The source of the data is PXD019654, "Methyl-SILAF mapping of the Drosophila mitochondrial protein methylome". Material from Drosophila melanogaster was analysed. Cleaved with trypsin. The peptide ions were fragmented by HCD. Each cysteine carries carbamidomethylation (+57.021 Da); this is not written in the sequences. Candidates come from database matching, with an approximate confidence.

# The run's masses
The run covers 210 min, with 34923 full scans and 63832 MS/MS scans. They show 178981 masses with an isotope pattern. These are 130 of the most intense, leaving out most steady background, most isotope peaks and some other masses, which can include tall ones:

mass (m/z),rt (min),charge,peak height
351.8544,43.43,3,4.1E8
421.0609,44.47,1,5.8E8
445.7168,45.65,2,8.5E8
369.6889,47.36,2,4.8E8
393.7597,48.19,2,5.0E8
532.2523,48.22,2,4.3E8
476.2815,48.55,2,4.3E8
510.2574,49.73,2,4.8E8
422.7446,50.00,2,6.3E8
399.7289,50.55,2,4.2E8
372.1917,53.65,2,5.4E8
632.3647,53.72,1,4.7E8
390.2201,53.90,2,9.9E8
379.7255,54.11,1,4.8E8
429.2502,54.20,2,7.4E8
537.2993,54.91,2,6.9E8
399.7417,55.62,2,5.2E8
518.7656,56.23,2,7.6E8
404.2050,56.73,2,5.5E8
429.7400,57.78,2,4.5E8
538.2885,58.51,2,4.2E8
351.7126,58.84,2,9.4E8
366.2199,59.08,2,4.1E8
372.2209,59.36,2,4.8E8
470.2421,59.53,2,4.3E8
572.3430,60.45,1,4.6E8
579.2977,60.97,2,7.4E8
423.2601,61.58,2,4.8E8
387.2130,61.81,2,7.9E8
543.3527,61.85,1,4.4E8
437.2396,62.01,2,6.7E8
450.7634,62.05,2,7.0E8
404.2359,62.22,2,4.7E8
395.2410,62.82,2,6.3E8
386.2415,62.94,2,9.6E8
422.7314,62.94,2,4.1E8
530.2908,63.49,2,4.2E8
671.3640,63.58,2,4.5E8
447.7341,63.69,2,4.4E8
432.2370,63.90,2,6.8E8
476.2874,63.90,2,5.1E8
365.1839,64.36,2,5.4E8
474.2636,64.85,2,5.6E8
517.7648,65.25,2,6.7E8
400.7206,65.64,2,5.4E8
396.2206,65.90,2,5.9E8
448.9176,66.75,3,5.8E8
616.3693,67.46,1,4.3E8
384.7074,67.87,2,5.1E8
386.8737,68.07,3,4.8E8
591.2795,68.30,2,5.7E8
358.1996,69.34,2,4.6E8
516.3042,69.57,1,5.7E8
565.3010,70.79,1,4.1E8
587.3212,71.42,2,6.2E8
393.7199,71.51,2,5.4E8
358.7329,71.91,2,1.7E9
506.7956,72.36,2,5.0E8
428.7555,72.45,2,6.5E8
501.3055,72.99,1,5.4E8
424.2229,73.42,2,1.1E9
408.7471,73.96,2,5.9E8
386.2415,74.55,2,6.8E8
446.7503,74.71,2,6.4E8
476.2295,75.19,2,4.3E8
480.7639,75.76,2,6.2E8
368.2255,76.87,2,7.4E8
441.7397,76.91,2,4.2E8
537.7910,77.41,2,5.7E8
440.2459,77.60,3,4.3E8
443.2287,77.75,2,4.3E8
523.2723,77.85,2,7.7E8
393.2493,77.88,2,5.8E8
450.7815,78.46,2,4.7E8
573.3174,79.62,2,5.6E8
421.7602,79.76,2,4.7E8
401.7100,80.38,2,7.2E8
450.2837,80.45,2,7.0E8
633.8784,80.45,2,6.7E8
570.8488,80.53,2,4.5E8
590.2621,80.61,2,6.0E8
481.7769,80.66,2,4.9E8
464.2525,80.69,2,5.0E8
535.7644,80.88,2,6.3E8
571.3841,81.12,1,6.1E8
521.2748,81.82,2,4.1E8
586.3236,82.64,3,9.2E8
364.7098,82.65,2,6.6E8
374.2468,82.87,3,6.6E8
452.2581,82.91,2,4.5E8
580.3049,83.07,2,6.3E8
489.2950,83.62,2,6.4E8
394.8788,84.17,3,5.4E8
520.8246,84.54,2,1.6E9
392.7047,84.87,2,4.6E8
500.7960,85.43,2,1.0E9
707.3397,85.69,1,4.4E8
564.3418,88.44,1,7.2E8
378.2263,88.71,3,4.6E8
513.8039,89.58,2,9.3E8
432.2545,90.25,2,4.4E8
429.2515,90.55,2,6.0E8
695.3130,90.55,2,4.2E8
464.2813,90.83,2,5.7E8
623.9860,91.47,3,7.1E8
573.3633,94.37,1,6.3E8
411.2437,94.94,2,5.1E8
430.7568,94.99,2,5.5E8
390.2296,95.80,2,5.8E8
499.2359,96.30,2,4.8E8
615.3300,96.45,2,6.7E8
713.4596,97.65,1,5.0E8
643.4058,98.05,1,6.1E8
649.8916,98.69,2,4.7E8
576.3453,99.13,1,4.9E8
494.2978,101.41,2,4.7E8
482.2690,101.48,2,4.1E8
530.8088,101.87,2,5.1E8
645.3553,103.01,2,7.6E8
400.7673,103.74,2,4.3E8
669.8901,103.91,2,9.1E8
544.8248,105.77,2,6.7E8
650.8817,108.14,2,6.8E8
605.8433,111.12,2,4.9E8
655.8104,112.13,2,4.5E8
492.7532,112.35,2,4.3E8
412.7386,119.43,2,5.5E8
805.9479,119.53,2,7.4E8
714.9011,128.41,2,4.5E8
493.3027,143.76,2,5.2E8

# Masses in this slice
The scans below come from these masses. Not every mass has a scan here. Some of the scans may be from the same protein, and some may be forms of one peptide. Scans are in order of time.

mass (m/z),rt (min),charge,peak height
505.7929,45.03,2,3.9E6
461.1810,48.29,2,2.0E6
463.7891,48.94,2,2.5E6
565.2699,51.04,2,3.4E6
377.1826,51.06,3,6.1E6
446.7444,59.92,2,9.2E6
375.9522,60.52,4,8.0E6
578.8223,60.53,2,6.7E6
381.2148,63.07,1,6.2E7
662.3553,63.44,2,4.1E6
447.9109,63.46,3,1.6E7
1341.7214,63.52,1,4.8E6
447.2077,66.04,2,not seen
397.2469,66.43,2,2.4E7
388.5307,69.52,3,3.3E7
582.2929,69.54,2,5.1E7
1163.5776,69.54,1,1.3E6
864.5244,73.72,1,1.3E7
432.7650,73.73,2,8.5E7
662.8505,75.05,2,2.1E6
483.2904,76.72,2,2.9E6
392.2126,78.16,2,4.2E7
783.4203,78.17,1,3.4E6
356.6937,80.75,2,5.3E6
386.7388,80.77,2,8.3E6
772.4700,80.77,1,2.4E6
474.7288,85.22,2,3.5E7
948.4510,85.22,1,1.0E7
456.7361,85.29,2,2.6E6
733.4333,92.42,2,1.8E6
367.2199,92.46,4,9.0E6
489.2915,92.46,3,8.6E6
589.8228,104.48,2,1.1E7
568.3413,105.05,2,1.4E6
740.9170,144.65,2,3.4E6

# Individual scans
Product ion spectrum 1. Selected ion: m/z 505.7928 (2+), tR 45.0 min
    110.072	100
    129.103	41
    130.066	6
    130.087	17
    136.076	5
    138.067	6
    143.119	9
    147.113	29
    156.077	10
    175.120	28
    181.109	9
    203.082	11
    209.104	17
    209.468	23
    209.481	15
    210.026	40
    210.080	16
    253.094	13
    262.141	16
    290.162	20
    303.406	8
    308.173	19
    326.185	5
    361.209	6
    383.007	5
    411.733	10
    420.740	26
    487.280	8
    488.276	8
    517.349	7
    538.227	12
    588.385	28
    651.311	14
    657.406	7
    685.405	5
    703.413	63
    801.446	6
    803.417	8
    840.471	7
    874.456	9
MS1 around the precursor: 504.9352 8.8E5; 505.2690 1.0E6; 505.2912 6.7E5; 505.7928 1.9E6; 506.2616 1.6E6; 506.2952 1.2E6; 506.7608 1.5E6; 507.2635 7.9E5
Marked peaks: {"175.120": "y1 +R", "517.349": "y4 +TIK", "588.385": "y5 +A", "703.413": "y6 +N(deam)", "840.471": "y7 +H", "420.740": "y7++", "308.173": "b3 +GLH", "685.405": "y6-H2O", "411.733": "y7-H2O++", "290.162": "b3-H2O", "143.119": "a2", "253.094": "internal HN(deam)", "110.072": "Imm-H"}
Candidates, best first:
  GLHN(deam)ATIKR | 99%

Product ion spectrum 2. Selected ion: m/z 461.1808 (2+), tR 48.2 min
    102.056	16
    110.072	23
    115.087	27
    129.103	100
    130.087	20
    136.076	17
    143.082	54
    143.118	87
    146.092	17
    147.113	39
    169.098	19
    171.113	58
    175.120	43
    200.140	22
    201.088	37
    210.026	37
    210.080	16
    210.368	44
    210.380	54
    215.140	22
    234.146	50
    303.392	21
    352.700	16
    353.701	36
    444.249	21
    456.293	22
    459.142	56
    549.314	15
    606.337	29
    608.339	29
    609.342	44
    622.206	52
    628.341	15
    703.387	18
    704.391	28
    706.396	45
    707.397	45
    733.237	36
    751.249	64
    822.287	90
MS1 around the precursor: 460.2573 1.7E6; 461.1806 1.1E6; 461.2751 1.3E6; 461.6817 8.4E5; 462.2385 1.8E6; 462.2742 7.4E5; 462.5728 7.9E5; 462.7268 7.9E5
Marked peaks: none
Candidates, best first: no confident match

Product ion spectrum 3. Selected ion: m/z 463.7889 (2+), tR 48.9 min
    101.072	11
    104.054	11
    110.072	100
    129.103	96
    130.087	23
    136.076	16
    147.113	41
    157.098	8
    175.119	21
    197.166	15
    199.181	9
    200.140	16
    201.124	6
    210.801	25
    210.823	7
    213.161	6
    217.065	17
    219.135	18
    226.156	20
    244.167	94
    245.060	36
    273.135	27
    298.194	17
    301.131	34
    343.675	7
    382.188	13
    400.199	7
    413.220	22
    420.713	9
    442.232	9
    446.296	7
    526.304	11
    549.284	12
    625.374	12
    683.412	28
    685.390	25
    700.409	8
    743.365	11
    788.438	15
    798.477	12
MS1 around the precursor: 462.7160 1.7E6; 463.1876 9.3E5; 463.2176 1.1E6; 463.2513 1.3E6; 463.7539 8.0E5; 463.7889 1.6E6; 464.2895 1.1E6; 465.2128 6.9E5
Marked peaks: {"147.113": "y1 +K", "244.167": "y2 +P", "685.390": "y6", "798.477": "y7 +I", "683.412": "b6", "129.103": "y1-H2O", "130.087": "y1-NH3", "226.156": "y2-H2O", "442.232": "internal LVND"}
Candidates, best first:
  KILVNDPK | 98%

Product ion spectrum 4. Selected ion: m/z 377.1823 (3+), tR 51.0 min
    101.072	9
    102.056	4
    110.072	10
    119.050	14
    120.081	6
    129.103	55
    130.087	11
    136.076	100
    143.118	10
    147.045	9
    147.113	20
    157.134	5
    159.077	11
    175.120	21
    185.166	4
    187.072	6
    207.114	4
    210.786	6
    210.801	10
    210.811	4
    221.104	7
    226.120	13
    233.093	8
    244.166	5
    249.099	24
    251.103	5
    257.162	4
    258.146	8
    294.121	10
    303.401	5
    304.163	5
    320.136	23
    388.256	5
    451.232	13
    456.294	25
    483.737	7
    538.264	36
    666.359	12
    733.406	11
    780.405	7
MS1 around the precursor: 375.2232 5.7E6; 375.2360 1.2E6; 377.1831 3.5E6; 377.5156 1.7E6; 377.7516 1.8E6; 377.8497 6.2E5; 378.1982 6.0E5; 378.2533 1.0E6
Marked peaks: {"175.120": "y1 +R", "304.163": "y2 +E", "451.232": "y3 +F", "226.120": "y3++", "538.264": "y4 +S", "666.359": "y5 +K", "780.405": "y6 +N", "483.737": "y8++ +DA", "251.103": "a2", "159.077": "internal DA-CO", "187.072": "internal DA", "102.056": "Imm-E", "120.081": "Imm-F", "136.076": "Imm-Y"}
Candidates, best first:
  YDANKSFER | 99%

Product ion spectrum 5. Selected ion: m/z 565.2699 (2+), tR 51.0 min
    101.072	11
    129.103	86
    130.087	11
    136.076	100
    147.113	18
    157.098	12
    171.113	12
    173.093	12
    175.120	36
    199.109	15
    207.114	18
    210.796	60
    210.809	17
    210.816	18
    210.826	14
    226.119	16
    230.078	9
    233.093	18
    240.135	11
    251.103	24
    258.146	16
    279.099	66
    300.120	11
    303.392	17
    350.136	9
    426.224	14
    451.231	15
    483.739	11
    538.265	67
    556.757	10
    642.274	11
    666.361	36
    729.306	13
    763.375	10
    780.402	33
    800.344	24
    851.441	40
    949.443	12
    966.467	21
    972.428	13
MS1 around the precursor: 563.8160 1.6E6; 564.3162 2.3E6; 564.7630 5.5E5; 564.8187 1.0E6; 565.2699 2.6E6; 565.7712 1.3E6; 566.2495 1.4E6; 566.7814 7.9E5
Same neutral mass as scan 4, at another charge and at about the same time. Shared peaks include that scan's y1, y3, y4, y5, y6 and y8++.
Marked peaks: {"175.120": "y1 +R", "451.231": "y3 +FE", "538.265": "y4 +S", "666.361": "y5 +K", "780.402": "y6 +N", "851.441": "y7 +A", "426.224": "y7++", "966.467": "y8 +D", "483.739": "y8++", "279.099": "b2 +YD", "350.136": "b3 +A", "763.375": "y6-NH3", "949.443": "y8-NH3", "251.103": "a2", "556.757": "parent-NH3++", "136.076": "Imm-Y"}
Candidates, best first:
  YDANKSFER | 99%

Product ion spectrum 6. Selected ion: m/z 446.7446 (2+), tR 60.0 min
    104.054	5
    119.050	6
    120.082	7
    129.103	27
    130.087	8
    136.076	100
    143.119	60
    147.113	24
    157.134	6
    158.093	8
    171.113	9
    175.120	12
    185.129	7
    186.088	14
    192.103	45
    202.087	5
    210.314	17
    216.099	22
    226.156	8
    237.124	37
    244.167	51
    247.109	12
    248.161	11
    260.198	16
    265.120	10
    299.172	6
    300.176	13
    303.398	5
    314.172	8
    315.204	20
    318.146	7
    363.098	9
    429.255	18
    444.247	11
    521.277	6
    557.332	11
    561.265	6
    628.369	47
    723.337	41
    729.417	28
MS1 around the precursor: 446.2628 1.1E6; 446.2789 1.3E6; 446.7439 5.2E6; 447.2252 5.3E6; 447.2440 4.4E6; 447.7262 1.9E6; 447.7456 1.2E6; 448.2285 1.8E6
Marked peaks: {"147.113": "y1 +K", "244.167": "y2 +P", "315.204": "y3 +A", "444.247": "y4 +E", "557.332": "y5 +I", "628.369": "y6 +A", "729.417": "y7 +T", "265.120": "b2 +YT", "129.103": "y1-H2O", "130.087": "y1-NH3", "226.156": "y2-H2O", "247.109": "b2-H2O", "318.146": "b3-H2O", "237.124": "a2", "157.134": "internal AI-CO", "185.129": "internal AI", "314.172": "internal AIE", "136.076": "Imm-Y"}
Candidates, best first:
  YTAIEAPK | 99%

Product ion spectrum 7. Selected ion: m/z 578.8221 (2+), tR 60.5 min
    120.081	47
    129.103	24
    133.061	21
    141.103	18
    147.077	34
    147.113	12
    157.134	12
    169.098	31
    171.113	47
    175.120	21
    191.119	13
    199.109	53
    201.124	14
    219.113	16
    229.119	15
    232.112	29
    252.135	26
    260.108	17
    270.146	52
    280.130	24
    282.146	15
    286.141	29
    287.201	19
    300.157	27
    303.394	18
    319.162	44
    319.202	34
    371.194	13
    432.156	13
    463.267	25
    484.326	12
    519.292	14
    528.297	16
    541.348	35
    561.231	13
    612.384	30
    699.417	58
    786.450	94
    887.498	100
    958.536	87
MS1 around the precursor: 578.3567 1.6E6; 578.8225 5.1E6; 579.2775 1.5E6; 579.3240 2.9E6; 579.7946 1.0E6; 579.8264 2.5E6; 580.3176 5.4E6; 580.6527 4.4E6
Marked peaks: {"175.120": "y1 +R", "484.326": "y4 +PVL", "541.348": "y5 +G", "612.384": "y6 +A", "699.417": "y7 +S", "786.450": "y8 +S", "887.498": "y9 +T", "958.536": "y10 +A", "528.297": "y11++ +P", "199.109": "b2 +TP", "270.146": "b3 +A", "371.194": "b4 +T", "519.292": "y11-H2O++", "252.135": "b3-H2O", "171.113": "a2", "141.103": "internal PA-CO", "169.098": "internal PA"}
Candidates, best first:
  TPATSSAGPVLR | 99%

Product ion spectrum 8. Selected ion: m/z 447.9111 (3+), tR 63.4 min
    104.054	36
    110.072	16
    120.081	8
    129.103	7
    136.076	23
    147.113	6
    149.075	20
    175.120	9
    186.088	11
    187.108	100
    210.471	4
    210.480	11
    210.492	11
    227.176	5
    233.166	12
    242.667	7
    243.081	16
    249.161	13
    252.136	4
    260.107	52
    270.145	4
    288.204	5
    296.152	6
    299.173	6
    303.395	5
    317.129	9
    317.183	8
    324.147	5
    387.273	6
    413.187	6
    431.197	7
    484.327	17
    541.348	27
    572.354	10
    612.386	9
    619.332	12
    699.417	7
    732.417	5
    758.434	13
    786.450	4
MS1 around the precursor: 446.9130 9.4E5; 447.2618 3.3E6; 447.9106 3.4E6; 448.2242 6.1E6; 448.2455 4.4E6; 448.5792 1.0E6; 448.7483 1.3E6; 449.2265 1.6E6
Compared with scan 7, the neutral mass is about 185.08 Da heavier. The peaks in common include that scan's y1, y4, y5, y6, y7 and y8.
Marked peaks: {"175.120": "y1 +R", "288.204": "y2 +L", "387.273": "y3 +V", "484.327": "y4 +P", "242.667": "y4++", "541.348": "y5 +G", "612.386": "y6 +A", "699.417": "y7 +S", "786.450": "y8 +S", "186.088": "b2 +AN"}
Candidates, best first:
  ANTPATSSAGPVLR | 99%

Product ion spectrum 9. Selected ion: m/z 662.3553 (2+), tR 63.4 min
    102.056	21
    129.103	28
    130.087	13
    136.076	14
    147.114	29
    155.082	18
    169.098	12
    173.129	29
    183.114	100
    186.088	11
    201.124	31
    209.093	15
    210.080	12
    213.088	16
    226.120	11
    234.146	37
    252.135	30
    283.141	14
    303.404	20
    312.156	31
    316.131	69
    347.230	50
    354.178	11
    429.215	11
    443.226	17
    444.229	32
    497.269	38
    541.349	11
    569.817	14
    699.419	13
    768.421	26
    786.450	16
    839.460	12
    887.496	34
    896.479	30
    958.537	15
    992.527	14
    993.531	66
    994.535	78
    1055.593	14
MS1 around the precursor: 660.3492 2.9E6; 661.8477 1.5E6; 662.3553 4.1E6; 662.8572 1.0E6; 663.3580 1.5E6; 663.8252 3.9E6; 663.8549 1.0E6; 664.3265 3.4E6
Marked peaks: {"541.349": "y5", "699.419": "y7 +SA", "786.450": "y8 +S", "887.496": "y9 +T", "958.537": "y10 +A", "1055.593": "y11 +P", "569.817": "y12++ +T(-h2o)", "186.088": "b2 +AN"}
Candidates, best first:
  ANT(-h2o)PATSSAGPVLR | 40%
  another sequence or form | 60%

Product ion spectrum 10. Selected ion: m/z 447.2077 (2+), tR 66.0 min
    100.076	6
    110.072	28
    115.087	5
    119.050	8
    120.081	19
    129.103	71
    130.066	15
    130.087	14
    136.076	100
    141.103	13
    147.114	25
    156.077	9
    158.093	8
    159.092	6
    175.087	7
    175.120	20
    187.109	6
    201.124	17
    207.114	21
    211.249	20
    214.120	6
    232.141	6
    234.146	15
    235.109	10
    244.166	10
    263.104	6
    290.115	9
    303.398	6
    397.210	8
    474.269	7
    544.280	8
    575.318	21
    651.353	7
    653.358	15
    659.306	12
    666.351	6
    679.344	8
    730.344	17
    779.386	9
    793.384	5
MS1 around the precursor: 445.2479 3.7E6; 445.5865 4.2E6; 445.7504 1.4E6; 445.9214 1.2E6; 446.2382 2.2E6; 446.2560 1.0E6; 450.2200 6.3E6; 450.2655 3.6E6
Marked peaks: {"147.114": "y1 +K", "234.146": "y2 +S", "397.210": "y3 +Y", "544.280": "y4 +F", "659.306": "y5 +D", "730.344": "y6 +A", "235.109": "b2 +YA", "129.103": "y1-H2O", "130.087": "y1-NH3", "207.114": "a2", "263.104": "internal DF", "120.081": "Imm-F", "136.076": "Imm-Y"}
Candidates, best first:
  YADFYSK | 99%

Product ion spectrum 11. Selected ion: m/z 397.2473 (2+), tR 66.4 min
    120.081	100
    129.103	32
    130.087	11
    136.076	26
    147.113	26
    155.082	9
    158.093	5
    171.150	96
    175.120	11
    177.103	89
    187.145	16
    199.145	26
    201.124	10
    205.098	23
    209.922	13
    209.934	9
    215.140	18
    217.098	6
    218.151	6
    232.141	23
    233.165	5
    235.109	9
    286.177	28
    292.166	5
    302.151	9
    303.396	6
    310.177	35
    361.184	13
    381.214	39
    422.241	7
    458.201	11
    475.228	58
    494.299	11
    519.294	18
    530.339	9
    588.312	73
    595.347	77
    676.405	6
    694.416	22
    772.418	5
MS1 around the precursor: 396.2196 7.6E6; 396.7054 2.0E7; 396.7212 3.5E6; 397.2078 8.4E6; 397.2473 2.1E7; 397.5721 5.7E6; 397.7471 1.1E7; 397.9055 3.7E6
Marked peaks: {"147.113": "y1 +K", "310.177": "y2 +Y", "381.214": "y3 +A", "494.299": "y4 +I", "595.347": "y5 +T", "694.416": "y6 +V", "199.145": "b2 +VV", "129.103": "y1-H2O", "130.087": "y1-NH3", "292.166": "y2-H2O", "676.405": "y6-H2O", "171.150": "a2", "286.177": "internal TIA", "136.076": "Imm-Y"}
Candidates, best first:
  VVTIAYK | 99%

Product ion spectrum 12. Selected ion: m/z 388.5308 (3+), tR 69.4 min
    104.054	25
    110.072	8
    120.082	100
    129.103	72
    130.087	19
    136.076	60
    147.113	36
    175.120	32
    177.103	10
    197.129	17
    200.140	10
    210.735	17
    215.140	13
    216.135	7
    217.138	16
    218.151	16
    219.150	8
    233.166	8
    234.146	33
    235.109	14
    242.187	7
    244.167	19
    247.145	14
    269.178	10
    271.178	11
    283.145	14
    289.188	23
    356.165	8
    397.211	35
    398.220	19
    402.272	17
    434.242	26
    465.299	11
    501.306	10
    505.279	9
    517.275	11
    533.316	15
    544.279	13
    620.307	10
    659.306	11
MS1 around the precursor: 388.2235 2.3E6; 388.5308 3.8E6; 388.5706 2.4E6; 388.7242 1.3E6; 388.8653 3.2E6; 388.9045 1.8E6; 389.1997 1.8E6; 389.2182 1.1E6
Relative to scan 10, this peptide measures about 270.17 Da heavier. The peaks in common include that scan's y1, y2, y3, y4 and y5. Shifted by that mass: scan 10's b2 to 505.279 (b5 here).
Marked peaks: {"147.113": "y1 +K", "234.146": "y2 +S", "397.211": "y3 +Y", "544.279": "y4 +F", "659.306": "y5 +D", "200.140": "b2 +KA", "271.178": "b3 +A", "434.242": "b4 +Y", "505.279": "b5 +A", "620.307": "b6 +D", "129.103": "y1-H2O", "130.087": "y1-NH3", "216.135": "y2-H2O", "235.109": "internal AY", "120.082": "Imm-F", "136.076": "Imm-Y"}
Candidates, best first:
  KAAYADFYSK | 99%

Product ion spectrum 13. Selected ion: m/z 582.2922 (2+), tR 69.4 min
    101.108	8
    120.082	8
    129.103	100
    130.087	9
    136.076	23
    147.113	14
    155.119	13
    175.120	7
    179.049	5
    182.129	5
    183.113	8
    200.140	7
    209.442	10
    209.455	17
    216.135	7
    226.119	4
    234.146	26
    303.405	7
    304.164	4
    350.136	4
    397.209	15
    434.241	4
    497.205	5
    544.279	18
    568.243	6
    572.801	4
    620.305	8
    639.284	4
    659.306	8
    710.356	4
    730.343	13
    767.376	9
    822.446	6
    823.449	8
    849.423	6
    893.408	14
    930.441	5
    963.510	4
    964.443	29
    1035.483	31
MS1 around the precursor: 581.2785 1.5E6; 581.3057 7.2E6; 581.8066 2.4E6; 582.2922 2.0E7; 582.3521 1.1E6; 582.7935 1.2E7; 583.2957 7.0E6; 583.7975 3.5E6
The same neutral mass as scan 12, at another charge and at about the same time. Shared peaks include scan 12's b2, b4, b6, y1, y2, y3, y4 and y5.
Marked peaks: {"147.113": "y1 +K", "234.146": "y2 +S", "397.209": "y3 +Y", "544.279": "y4 +F", "659.306": "y5 +D", "730.343": "y6 +A", "893.408": "y7 +Y", "964.443": "y8 +A", "1035.483": "y9 +A", "200.140": "b2 +KA", "434.241": "b4 +AY", "620.305": "b6 +AD", "767.376": "b7 +F", "930.441": "b8 +Y", "129.103": "y1-H2O", "130.087": "y1-NH3", "216.135": "y2-H2O", "182.129": "b2-H2O", "183.113": "b2-NH3", "101.108": "a1", "350.136": "internal YAD", "497.205": "internal YADF", "120.082": "Imm-F", "136.076": "Imm-Y"}
Candidates, best first:
  KAAYADFYSK | 99%

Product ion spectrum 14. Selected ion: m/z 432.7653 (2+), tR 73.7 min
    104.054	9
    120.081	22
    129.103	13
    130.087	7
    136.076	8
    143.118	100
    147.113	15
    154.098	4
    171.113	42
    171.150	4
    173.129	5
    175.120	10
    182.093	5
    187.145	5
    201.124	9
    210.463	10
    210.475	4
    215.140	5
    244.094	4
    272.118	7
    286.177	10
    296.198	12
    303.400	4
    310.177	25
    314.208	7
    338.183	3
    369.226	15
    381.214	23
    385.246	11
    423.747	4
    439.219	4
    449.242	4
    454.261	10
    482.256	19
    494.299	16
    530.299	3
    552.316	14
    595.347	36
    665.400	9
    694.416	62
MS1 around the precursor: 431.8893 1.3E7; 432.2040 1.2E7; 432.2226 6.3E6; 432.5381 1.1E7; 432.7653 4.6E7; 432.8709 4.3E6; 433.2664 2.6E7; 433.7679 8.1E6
Compared with scan 11, the neutral mass is about 71.04 Da heavier. The peaks in common include that scan's y1, y2, y3, y4, y5 and y6.
Marked peaks: {"147.113": "y1 +K", "310.177": "y2 +Y", "381.214": "y3 +A", "494.299": "y4 +I", "595.347": "y5 +T", "694.416": "y6 +V", "171.113": "b2 +AV", "129.103": "y1-H2O", "130.087": "y1-NH3", "143.118": "a2", "173.129": "internal VT-CO", "187.145": "internal TI-CO", "201.124": "internal VT", "215.140": "internal TI", "286.177": "internal TIA", "296.198": "internal VTI-H2O", "314.208": "internal VTI", "385.246": "internal VTIA", "449.242": "internal TIAY", "136.076": "Imm-Y"}
Candidates, best first:
  AVVTIAYK | 99%

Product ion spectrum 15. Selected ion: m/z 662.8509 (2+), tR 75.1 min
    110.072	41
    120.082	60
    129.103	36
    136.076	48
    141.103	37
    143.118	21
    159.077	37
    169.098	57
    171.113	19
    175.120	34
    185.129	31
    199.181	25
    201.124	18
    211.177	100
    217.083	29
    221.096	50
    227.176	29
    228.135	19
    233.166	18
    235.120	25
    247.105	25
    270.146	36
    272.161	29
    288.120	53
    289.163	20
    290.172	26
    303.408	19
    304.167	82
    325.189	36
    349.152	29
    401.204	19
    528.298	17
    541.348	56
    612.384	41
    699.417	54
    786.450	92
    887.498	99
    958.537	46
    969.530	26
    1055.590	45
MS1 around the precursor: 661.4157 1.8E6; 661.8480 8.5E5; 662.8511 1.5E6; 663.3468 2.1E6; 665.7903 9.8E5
Relative to scan 8, this peptide measures about 17.02 Da lighter. The peaks in common include scan 8's y1, y5, y6, y7 and y8.
Marked peaks: {"175.120": "y1 +R", "541.348": "y5", "612.384": "y6 +A", "699.417": "y7 +S", "786.450": "y8 +S", "887.498": "y9 +T", "958.537": "y10 +A", "1055.590": "y11 +P", "528.298": "y11++", "349.152": "b4-H2O", "270.146": "internal TPA", "325.189": "internal AGPV"}
Candidates, best first:
  AN(-nh3)TPATSSAGPVLR | 70%
  another sequence or form | 30%

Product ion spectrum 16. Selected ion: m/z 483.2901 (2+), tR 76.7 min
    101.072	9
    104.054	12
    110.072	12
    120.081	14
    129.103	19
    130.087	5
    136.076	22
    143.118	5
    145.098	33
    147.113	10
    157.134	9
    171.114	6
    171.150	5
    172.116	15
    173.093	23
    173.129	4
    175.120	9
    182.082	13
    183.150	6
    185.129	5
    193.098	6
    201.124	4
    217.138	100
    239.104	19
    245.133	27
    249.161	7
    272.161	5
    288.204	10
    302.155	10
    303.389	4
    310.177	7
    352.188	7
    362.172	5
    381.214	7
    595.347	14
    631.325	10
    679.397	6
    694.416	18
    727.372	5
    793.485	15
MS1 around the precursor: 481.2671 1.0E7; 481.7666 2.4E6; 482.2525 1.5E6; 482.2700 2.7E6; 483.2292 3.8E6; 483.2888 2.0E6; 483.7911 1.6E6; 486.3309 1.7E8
Compared with scan 14, the neutral mass is about 101.05 Da heavier. Shared peaks include scan 14's y1, y2, y3, y5 and y6. Moved by the same mass: that scan's b2 to 272.161 (b3 here).
Marked peaks: {"147.113": "y1 +K", "310.177": "y2 +Y", "381.214": "y3 +A", "595.347": "y5 +TI", "694.416": "y6 +V", "793.485": "y7 +V", "173.093": "b2 +TA", "272.161": "b3 +V", "129.103": "y1-H2O", "130.087": "y1-NH3", "145.098": "a2", "136.076": "Imm-Y"}
Candidates, best first:
  TAVVTIAYK | 99%

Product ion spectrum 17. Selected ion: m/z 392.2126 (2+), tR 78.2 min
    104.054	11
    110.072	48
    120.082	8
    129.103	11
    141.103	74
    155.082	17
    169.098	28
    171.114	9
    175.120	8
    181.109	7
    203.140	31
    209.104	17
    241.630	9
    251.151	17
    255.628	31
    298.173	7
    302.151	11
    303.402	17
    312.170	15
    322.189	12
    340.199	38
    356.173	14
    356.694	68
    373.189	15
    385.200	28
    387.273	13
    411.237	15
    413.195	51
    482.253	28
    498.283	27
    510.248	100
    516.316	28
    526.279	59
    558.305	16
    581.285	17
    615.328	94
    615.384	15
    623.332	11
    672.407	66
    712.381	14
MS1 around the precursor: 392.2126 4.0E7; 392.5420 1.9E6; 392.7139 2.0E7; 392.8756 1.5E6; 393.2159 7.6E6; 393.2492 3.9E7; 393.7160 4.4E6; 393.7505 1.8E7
Marked peaks: {"203.140": "y2 +LA", "340.199": "y3 +H", "411.237": "y4 +A", "558.305": "y5 +F", "615.328": "y6 +G", "712.381": "y7 +P", "356.694": "y7++", "169.098": "b2 +AP", "373.189": "b4 +GF", "581.285": "b6 +AH", "322.189": "y3-H2O", "141.103": "a2", "155.082": "internal PG", "181.109": "internal AH-CO", "209.104": "internal AH", "251.151": "internal HL", "302.151": "internal PGF", "356.173": "internal FAH", "413.195": "internal GFAH", "510.248": "internal PGFAH", "623.332": "internal PGFAHL", "110.072": "Imm-H", "120.082": "Imm-F"}
Candidates, best first:
  APGFAHLA | 99%

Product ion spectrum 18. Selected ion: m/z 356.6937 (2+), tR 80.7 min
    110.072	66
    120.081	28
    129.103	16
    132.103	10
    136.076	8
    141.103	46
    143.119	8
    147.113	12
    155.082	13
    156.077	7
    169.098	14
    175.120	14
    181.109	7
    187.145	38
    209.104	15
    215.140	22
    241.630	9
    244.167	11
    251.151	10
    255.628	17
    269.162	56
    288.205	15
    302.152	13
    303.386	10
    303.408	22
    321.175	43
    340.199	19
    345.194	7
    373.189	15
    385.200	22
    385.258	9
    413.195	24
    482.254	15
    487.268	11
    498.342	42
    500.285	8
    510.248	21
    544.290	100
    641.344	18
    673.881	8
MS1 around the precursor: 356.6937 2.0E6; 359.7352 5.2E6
Relative to scan 17, this peptide measures about 71.04 Da lighter. Shared peaks include that scan's b2 and b4. Moved by the same mass: that scan's y2 to 132.103 (y1 here), y3 to 269.162 (y2 here), y4 to 340.199 (y3 here), y5 to 487.268 (y4 here), y6 to 544.290 (y5 here).
Marked peaks: {"132.103": "y1 +L", "269.162": "y2 +H", "340.199": "y3 +A", "487.268": "y4 +F", "544.290": "y5 +G", "641.344": "y6 +P", "321.175": "y6++", "169.098": "b2 +AP", "373.189": "b4 +GF", "251.151": "y2-H2O", "141.103": "a2", "345.194": "a4", "155.082": "internal PG", "181.109": "internal AH-CO", "209.104": "internal AH", "302.152": "internal PGF", "413.195": "internal GFAH", "510.248": "internal PGFAH", "110.072": "Imm-H", "120.081": "Imm-F"}
Candidates, best first:
  APGFAHL | 99%

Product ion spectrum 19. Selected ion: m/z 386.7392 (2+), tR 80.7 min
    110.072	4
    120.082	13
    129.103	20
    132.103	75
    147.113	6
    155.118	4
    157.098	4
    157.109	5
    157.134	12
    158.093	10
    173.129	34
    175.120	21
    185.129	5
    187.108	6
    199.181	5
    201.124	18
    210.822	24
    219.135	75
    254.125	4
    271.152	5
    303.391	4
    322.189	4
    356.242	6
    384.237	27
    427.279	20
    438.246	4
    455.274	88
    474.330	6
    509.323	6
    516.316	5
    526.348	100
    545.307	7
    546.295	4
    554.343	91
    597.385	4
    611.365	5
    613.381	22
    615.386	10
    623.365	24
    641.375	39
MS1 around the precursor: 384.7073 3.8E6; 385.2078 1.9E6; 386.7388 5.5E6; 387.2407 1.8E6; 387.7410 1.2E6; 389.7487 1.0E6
Marked peaks: {"132.103": "y1 +L", "219.135": "y2 +S", "271.152": "b2 +RN", "384.237": "b3 +L", "455.274": "b4 +A", "554.343": "b5 +V", "641.375": "b6 +S", "201.124": "y2-H2O", "254.125": "b2-NH3", "438.246": "b4-NH3", "623.365": "b6-H2O", "356.242": "a3", "427.279": "a4", "526.348": "a5", "613.381": "a6", "157.134": "internal LA-CO", "185.129": "internal LA", "187.108": "internal VS"}
Candidates, best first:
  RNLAVSL | 98%

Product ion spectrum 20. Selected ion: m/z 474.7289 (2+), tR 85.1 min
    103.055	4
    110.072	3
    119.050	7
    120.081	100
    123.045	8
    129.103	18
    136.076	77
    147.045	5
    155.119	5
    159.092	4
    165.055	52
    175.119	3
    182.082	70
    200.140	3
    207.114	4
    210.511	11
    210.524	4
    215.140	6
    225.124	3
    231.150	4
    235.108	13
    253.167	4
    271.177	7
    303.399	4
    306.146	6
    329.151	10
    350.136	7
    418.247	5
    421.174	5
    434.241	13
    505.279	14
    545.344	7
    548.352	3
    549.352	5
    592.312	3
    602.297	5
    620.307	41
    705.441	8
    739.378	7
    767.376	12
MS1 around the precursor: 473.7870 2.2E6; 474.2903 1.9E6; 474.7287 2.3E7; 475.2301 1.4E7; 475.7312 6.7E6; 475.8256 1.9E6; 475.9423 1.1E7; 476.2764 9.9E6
Relative to scan 13, this peptide measures about 215.13 Da lighter. The peaks in common include scan 13's b2, b4, b6 and b7. Shifted by that mass: scan 13's y3 to 182.082 (y1 here), y4 to 329.151 (y2 here).
Marked peaks: {"182.082": "y1 +Y", "329.151": "y2 +F", "200.140": "b2 +KA", "271.177": "b3 +A", "434.241": "b4 +Y", "505.279": "b5 +A", "620.307": "b6 +D", "767.376": "b7 +F", "253.167": "b3-H2O", "602.297": "b6-H2O", "592.312": "a6", "739.378": "a7", "207.114": "internal AY-CO", "235.108": "internal AY", "306.146": "internal AAY", "350.136": "internal YAD", "421.174": "internal AYAD", "120.081": "Imm-F", "136.076": "Imm-Y"}
Candidates, best first:
  KAAYADFY | 99%

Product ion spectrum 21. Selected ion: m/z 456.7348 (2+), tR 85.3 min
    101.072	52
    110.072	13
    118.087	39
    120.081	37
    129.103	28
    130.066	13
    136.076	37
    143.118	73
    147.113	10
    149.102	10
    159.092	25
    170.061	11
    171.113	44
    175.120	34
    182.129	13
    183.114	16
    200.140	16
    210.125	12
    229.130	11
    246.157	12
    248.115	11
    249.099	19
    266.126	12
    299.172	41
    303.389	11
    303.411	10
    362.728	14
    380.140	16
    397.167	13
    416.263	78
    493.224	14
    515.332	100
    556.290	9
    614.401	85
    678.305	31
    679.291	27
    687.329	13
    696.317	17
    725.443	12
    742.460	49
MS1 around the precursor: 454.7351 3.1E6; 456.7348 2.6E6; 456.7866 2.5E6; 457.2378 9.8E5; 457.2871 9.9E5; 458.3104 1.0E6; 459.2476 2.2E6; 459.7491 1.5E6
Marked peaks: {"118.087": "y1 +V", "266.126": "b2 +QH", "397.167": "b3 +M", "696.317": "b6 +LAD", "248.115": "b2-H2O", "249.099": "b2-NH3", "380.140": "b3-NH3", "493.224": "b4-NH3", "678.305": "b6-H2O", "679.291": "b6-NH3", "101.072": "a1", "110.072": "Imm-H"}
Candidates, best first:
  QHMLADVV | 98%

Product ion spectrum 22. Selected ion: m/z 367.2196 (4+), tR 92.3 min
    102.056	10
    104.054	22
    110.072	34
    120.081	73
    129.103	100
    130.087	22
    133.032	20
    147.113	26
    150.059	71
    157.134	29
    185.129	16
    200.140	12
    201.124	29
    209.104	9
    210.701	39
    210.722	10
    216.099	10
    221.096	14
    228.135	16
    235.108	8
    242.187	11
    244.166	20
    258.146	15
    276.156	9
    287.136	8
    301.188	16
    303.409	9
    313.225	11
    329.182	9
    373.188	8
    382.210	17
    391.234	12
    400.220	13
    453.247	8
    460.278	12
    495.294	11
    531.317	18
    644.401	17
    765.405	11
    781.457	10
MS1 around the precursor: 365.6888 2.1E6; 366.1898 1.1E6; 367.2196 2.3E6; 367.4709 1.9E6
Marked peaks: {"147.113": "y1 +K", "276.156": "y2 +E", "460.278": "y4 +AL", "531.317": "y5 +A", "644.401": "y6 +L", "781.457": "y7 +H", "391.234": "y7++", "242.187": "b2 +IK", "313.225": "b3 +A", "129.103": "y1-H2O", "130.087": "y1-NH3", "258.146": "y2-H2O", "373.188": "internal APGF", "102.056": "Imm-E", "110.072": "Imm-H", "120.081": "Imm-F"}
Candidates, best first:
  IKAPGFAHLAALEK | 99%

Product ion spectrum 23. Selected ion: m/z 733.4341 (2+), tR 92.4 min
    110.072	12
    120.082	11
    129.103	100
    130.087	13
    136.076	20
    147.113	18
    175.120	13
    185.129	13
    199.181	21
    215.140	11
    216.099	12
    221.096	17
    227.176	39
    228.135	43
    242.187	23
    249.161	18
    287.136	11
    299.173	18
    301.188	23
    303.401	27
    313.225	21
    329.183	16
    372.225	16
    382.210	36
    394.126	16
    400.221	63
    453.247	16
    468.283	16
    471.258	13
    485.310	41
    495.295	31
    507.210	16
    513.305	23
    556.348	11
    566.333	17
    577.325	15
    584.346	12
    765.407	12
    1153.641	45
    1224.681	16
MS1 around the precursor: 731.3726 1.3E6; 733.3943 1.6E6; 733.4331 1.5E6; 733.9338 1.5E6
Same neutral mass as scan 22, in a different charge state and at about the same time. Shared peaks include scan 22's b2, b3 and y1.
Marked peaks: {"147.113": "y1 +K", "1153.641": "y11", "577.325": "y11++", "1224.681": "y12 +A", "242.187": "b2 +IK", "313.225": "b3 +A", "468.283": "b9++", "129.103": "y1-H2O", "130.087": "y1-NH3", "513.305": "y5-H2O", "110.072": "Imm-H", "120.082": "Imm-F"}
Candidates, best first:
  IKAPGFAHLAALEK | 90%

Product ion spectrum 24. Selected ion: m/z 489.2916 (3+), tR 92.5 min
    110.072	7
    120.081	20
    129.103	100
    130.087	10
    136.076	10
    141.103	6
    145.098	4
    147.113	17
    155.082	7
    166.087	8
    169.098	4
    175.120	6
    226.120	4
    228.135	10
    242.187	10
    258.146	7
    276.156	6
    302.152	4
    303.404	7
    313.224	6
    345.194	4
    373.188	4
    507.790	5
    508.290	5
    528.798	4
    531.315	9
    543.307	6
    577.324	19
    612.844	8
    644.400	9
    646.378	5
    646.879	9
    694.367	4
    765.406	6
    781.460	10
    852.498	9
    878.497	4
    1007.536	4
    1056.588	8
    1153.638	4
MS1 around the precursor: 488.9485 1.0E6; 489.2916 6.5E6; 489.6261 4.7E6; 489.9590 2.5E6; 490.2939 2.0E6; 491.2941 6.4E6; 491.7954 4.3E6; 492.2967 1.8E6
The same neutral mass as scan 23, in a different charge state and at about the same time. The peaks in common include that scan's b2, b3, y1, y11 and y11++.
Marked peaks: {"147.113": "y1 +K", "276.156": "y2 +E", "531.315": "y5 +AAL", "644.400": "y6 +L", "781.460": "y7 +H", "852.498": "y8 +A", "1056.588": "y10 +GF", "528.798": "y10++", "1153.638": "y11 +P", "577.324": "y11++", "612.844": "y12++ +A", "242.187": "b2 +IK", "313.224": "b3 +A", "129.103": "y1-H2O", "130.087": "y1-NH3", "258.146": "y2-H2O", "141.103": "internal AP-CO", "155.082": "internal PG", "169.098": "internal AP", "226.120": "internal APG", "302.152": "internal PGF", "373.188": "internal APGF", "110.072": "Imm-H", "120.081": "Imm-F"}
Candidates, best first:
  IKAPGFAHLAALEK | 99%

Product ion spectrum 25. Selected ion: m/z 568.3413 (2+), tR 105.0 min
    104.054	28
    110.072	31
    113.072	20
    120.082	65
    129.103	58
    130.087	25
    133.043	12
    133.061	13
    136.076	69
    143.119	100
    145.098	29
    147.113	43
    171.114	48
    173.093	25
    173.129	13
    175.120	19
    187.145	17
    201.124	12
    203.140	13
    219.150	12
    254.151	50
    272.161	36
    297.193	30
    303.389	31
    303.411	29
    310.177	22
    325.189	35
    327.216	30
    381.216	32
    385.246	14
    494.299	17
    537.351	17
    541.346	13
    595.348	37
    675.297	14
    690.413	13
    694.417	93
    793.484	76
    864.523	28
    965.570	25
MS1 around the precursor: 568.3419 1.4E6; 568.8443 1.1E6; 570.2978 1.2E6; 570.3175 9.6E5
Against scan 16, the neutral mass is about 170.10 Da heavier. Recurring here: scan 16's y1, y2, y3, y5, y6 and y7.
Marked peaks: {"147.113": "y1 +K", "310.177": "y2 +Y", "381.216": "y3 +A", "494.299": "y4 +I", "595.348": "y5 +T", "694.417": "y6 +V", "793.484": "y7 +V", "864.523": "y8 +A", "965.570": "y9 +T", "171.114": "b2 +GL", "272.161": "b3 +T", "129.103": "y1-H2O", "130.087": "y1-NH3", "254.151": "b3-H2O", "325.189": "b4-H2O", "143.119": "a2", "145.098": "internal TA-CO", "173.093": "internal TA", "173.129": "internal VT-CO", "201.124": "internal VT", "385.246": "internal LTAV", "136.076": "Imm-Y"}
Candidates, best first:
  GLTAVVTIAYK | 99%

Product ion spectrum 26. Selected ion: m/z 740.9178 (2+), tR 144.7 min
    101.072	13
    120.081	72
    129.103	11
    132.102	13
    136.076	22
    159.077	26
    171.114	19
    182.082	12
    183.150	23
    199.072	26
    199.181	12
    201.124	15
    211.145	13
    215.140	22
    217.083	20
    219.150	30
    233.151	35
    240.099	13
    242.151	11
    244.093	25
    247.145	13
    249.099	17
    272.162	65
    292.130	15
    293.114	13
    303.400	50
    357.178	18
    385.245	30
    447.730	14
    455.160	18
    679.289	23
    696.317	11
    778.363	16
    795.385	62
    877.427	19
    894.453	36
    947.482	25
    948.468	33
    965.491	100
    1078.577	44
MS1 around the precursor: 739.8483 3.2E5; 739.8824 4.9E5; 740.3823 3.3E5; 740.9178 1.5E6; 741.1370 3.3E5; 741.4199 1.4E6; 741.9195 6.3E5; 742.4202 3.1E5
Marked peaks: {"132.102": "y1 +L", "233.151": "y2 +T", "696.317": "b6", "795.385": "b7 +V", "894.453": "b8 +V", "447.730": "b8++", "965.491": "b9 +A", "1078.577": "b10 +I", "215.140": "y2-H2O", "272.162": "y3-H2O", "385.245": "y4-H2O", "249.099": "b2-NH3", "679.289": "b6-NH3", "778.363": "b7-NH3", "877.427": "b8-NH3", "947.482": "b9-H2O", "948.468": "b9-NH3", "101.072": "a1", "159.077": "internal GT", "171.114": "internal VA"}
Candidates, best first:
  QHMLADVVAIIGTL | 99%

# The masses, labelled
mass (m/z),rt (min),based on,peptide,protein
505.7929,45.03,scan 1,GLHN(deam)ATIKR,cype
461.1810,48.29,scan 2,unknown,-
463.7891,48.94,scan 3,KILVNDPK,cype
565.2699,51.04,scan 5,YDANKSFER,cype
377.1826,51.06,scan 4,YDANKSFER,cype
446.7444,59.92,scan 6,YTAIEAPK,ND-49
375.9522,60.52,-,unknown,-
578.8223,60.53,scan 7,TPATSSAGPVLR,cype
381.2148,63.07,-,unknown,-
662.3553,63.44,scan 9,ANT(-h2o)PATSSAGPVLR (only a guess),"cype, if the peptide is right"
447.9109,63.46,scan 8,ANTPATSSAGPVLR,cype
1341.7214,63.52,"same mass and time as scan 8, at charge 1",ANTPATSSAGPVLR,cype
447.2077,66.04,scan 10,YADFYSK,cype
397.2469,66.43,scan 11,VVTIAYK,cype
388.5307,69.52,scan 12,KAAYADFYSK,cype
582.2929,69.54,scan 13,KAAYADFYSK,cype
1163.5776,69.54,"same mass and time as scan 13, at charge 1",KAAYADFYSK,cype
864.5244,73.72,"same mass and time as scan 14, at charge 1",AVVTIAYK,cype
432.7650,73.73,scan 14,AVVTIAYK,cype
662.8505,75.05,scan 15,AN(-nh3)TPATSSAGPVLR (uncertain),"cype, if the peptide is right"
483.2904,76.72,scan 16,TAVVTIAYK,cype
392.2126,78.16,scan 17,APGFAHLA,ND-49
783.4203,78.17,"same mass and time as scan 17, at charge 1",APGFAHLA,ND-49
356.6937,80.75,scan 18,APGFAHL,ND-49
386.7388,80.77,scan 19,RNLAVSL,cype
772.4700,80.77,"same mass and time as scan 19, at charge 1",RNLAVSL,cype
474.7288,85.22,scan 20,KAAYADFY,cype
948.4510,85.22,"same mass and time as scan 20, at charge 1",KAAYADFY,cype
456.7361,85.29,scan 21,QHMLADVV,ND-49
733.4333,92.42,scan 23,IKAPGFAHLAALEK,ND-49
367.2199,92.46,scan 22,IKAPGFAHLAALEK,ND-49
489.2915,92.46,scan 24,IKAPGFAHLAALEK,ND-49
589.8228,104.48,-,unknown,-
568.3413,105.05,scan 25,GLTAVVTIAYK,cype
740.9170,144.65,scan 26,QHMLADVVAIIGTL,ND-49

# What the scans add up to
- Scans 1, 3, 4, 5, 7, 8, 10, 11, 12, 13, 14, 16, 19, 20 and 25: 13 peptides of Cyclope, isoform A (cype, Q9VMS1). These scans cover residues 2-67 of its 77 residues. Scans 9 and 15 may belong here too.
- Scans 6, 17, 18, 21, 22, 23, 24 and 26: 6 peptides of Complex I-49kD (ND-49, Q9V4E0). These scans cover residues 402-409, 429-442 and 446-459 of its 468 residues.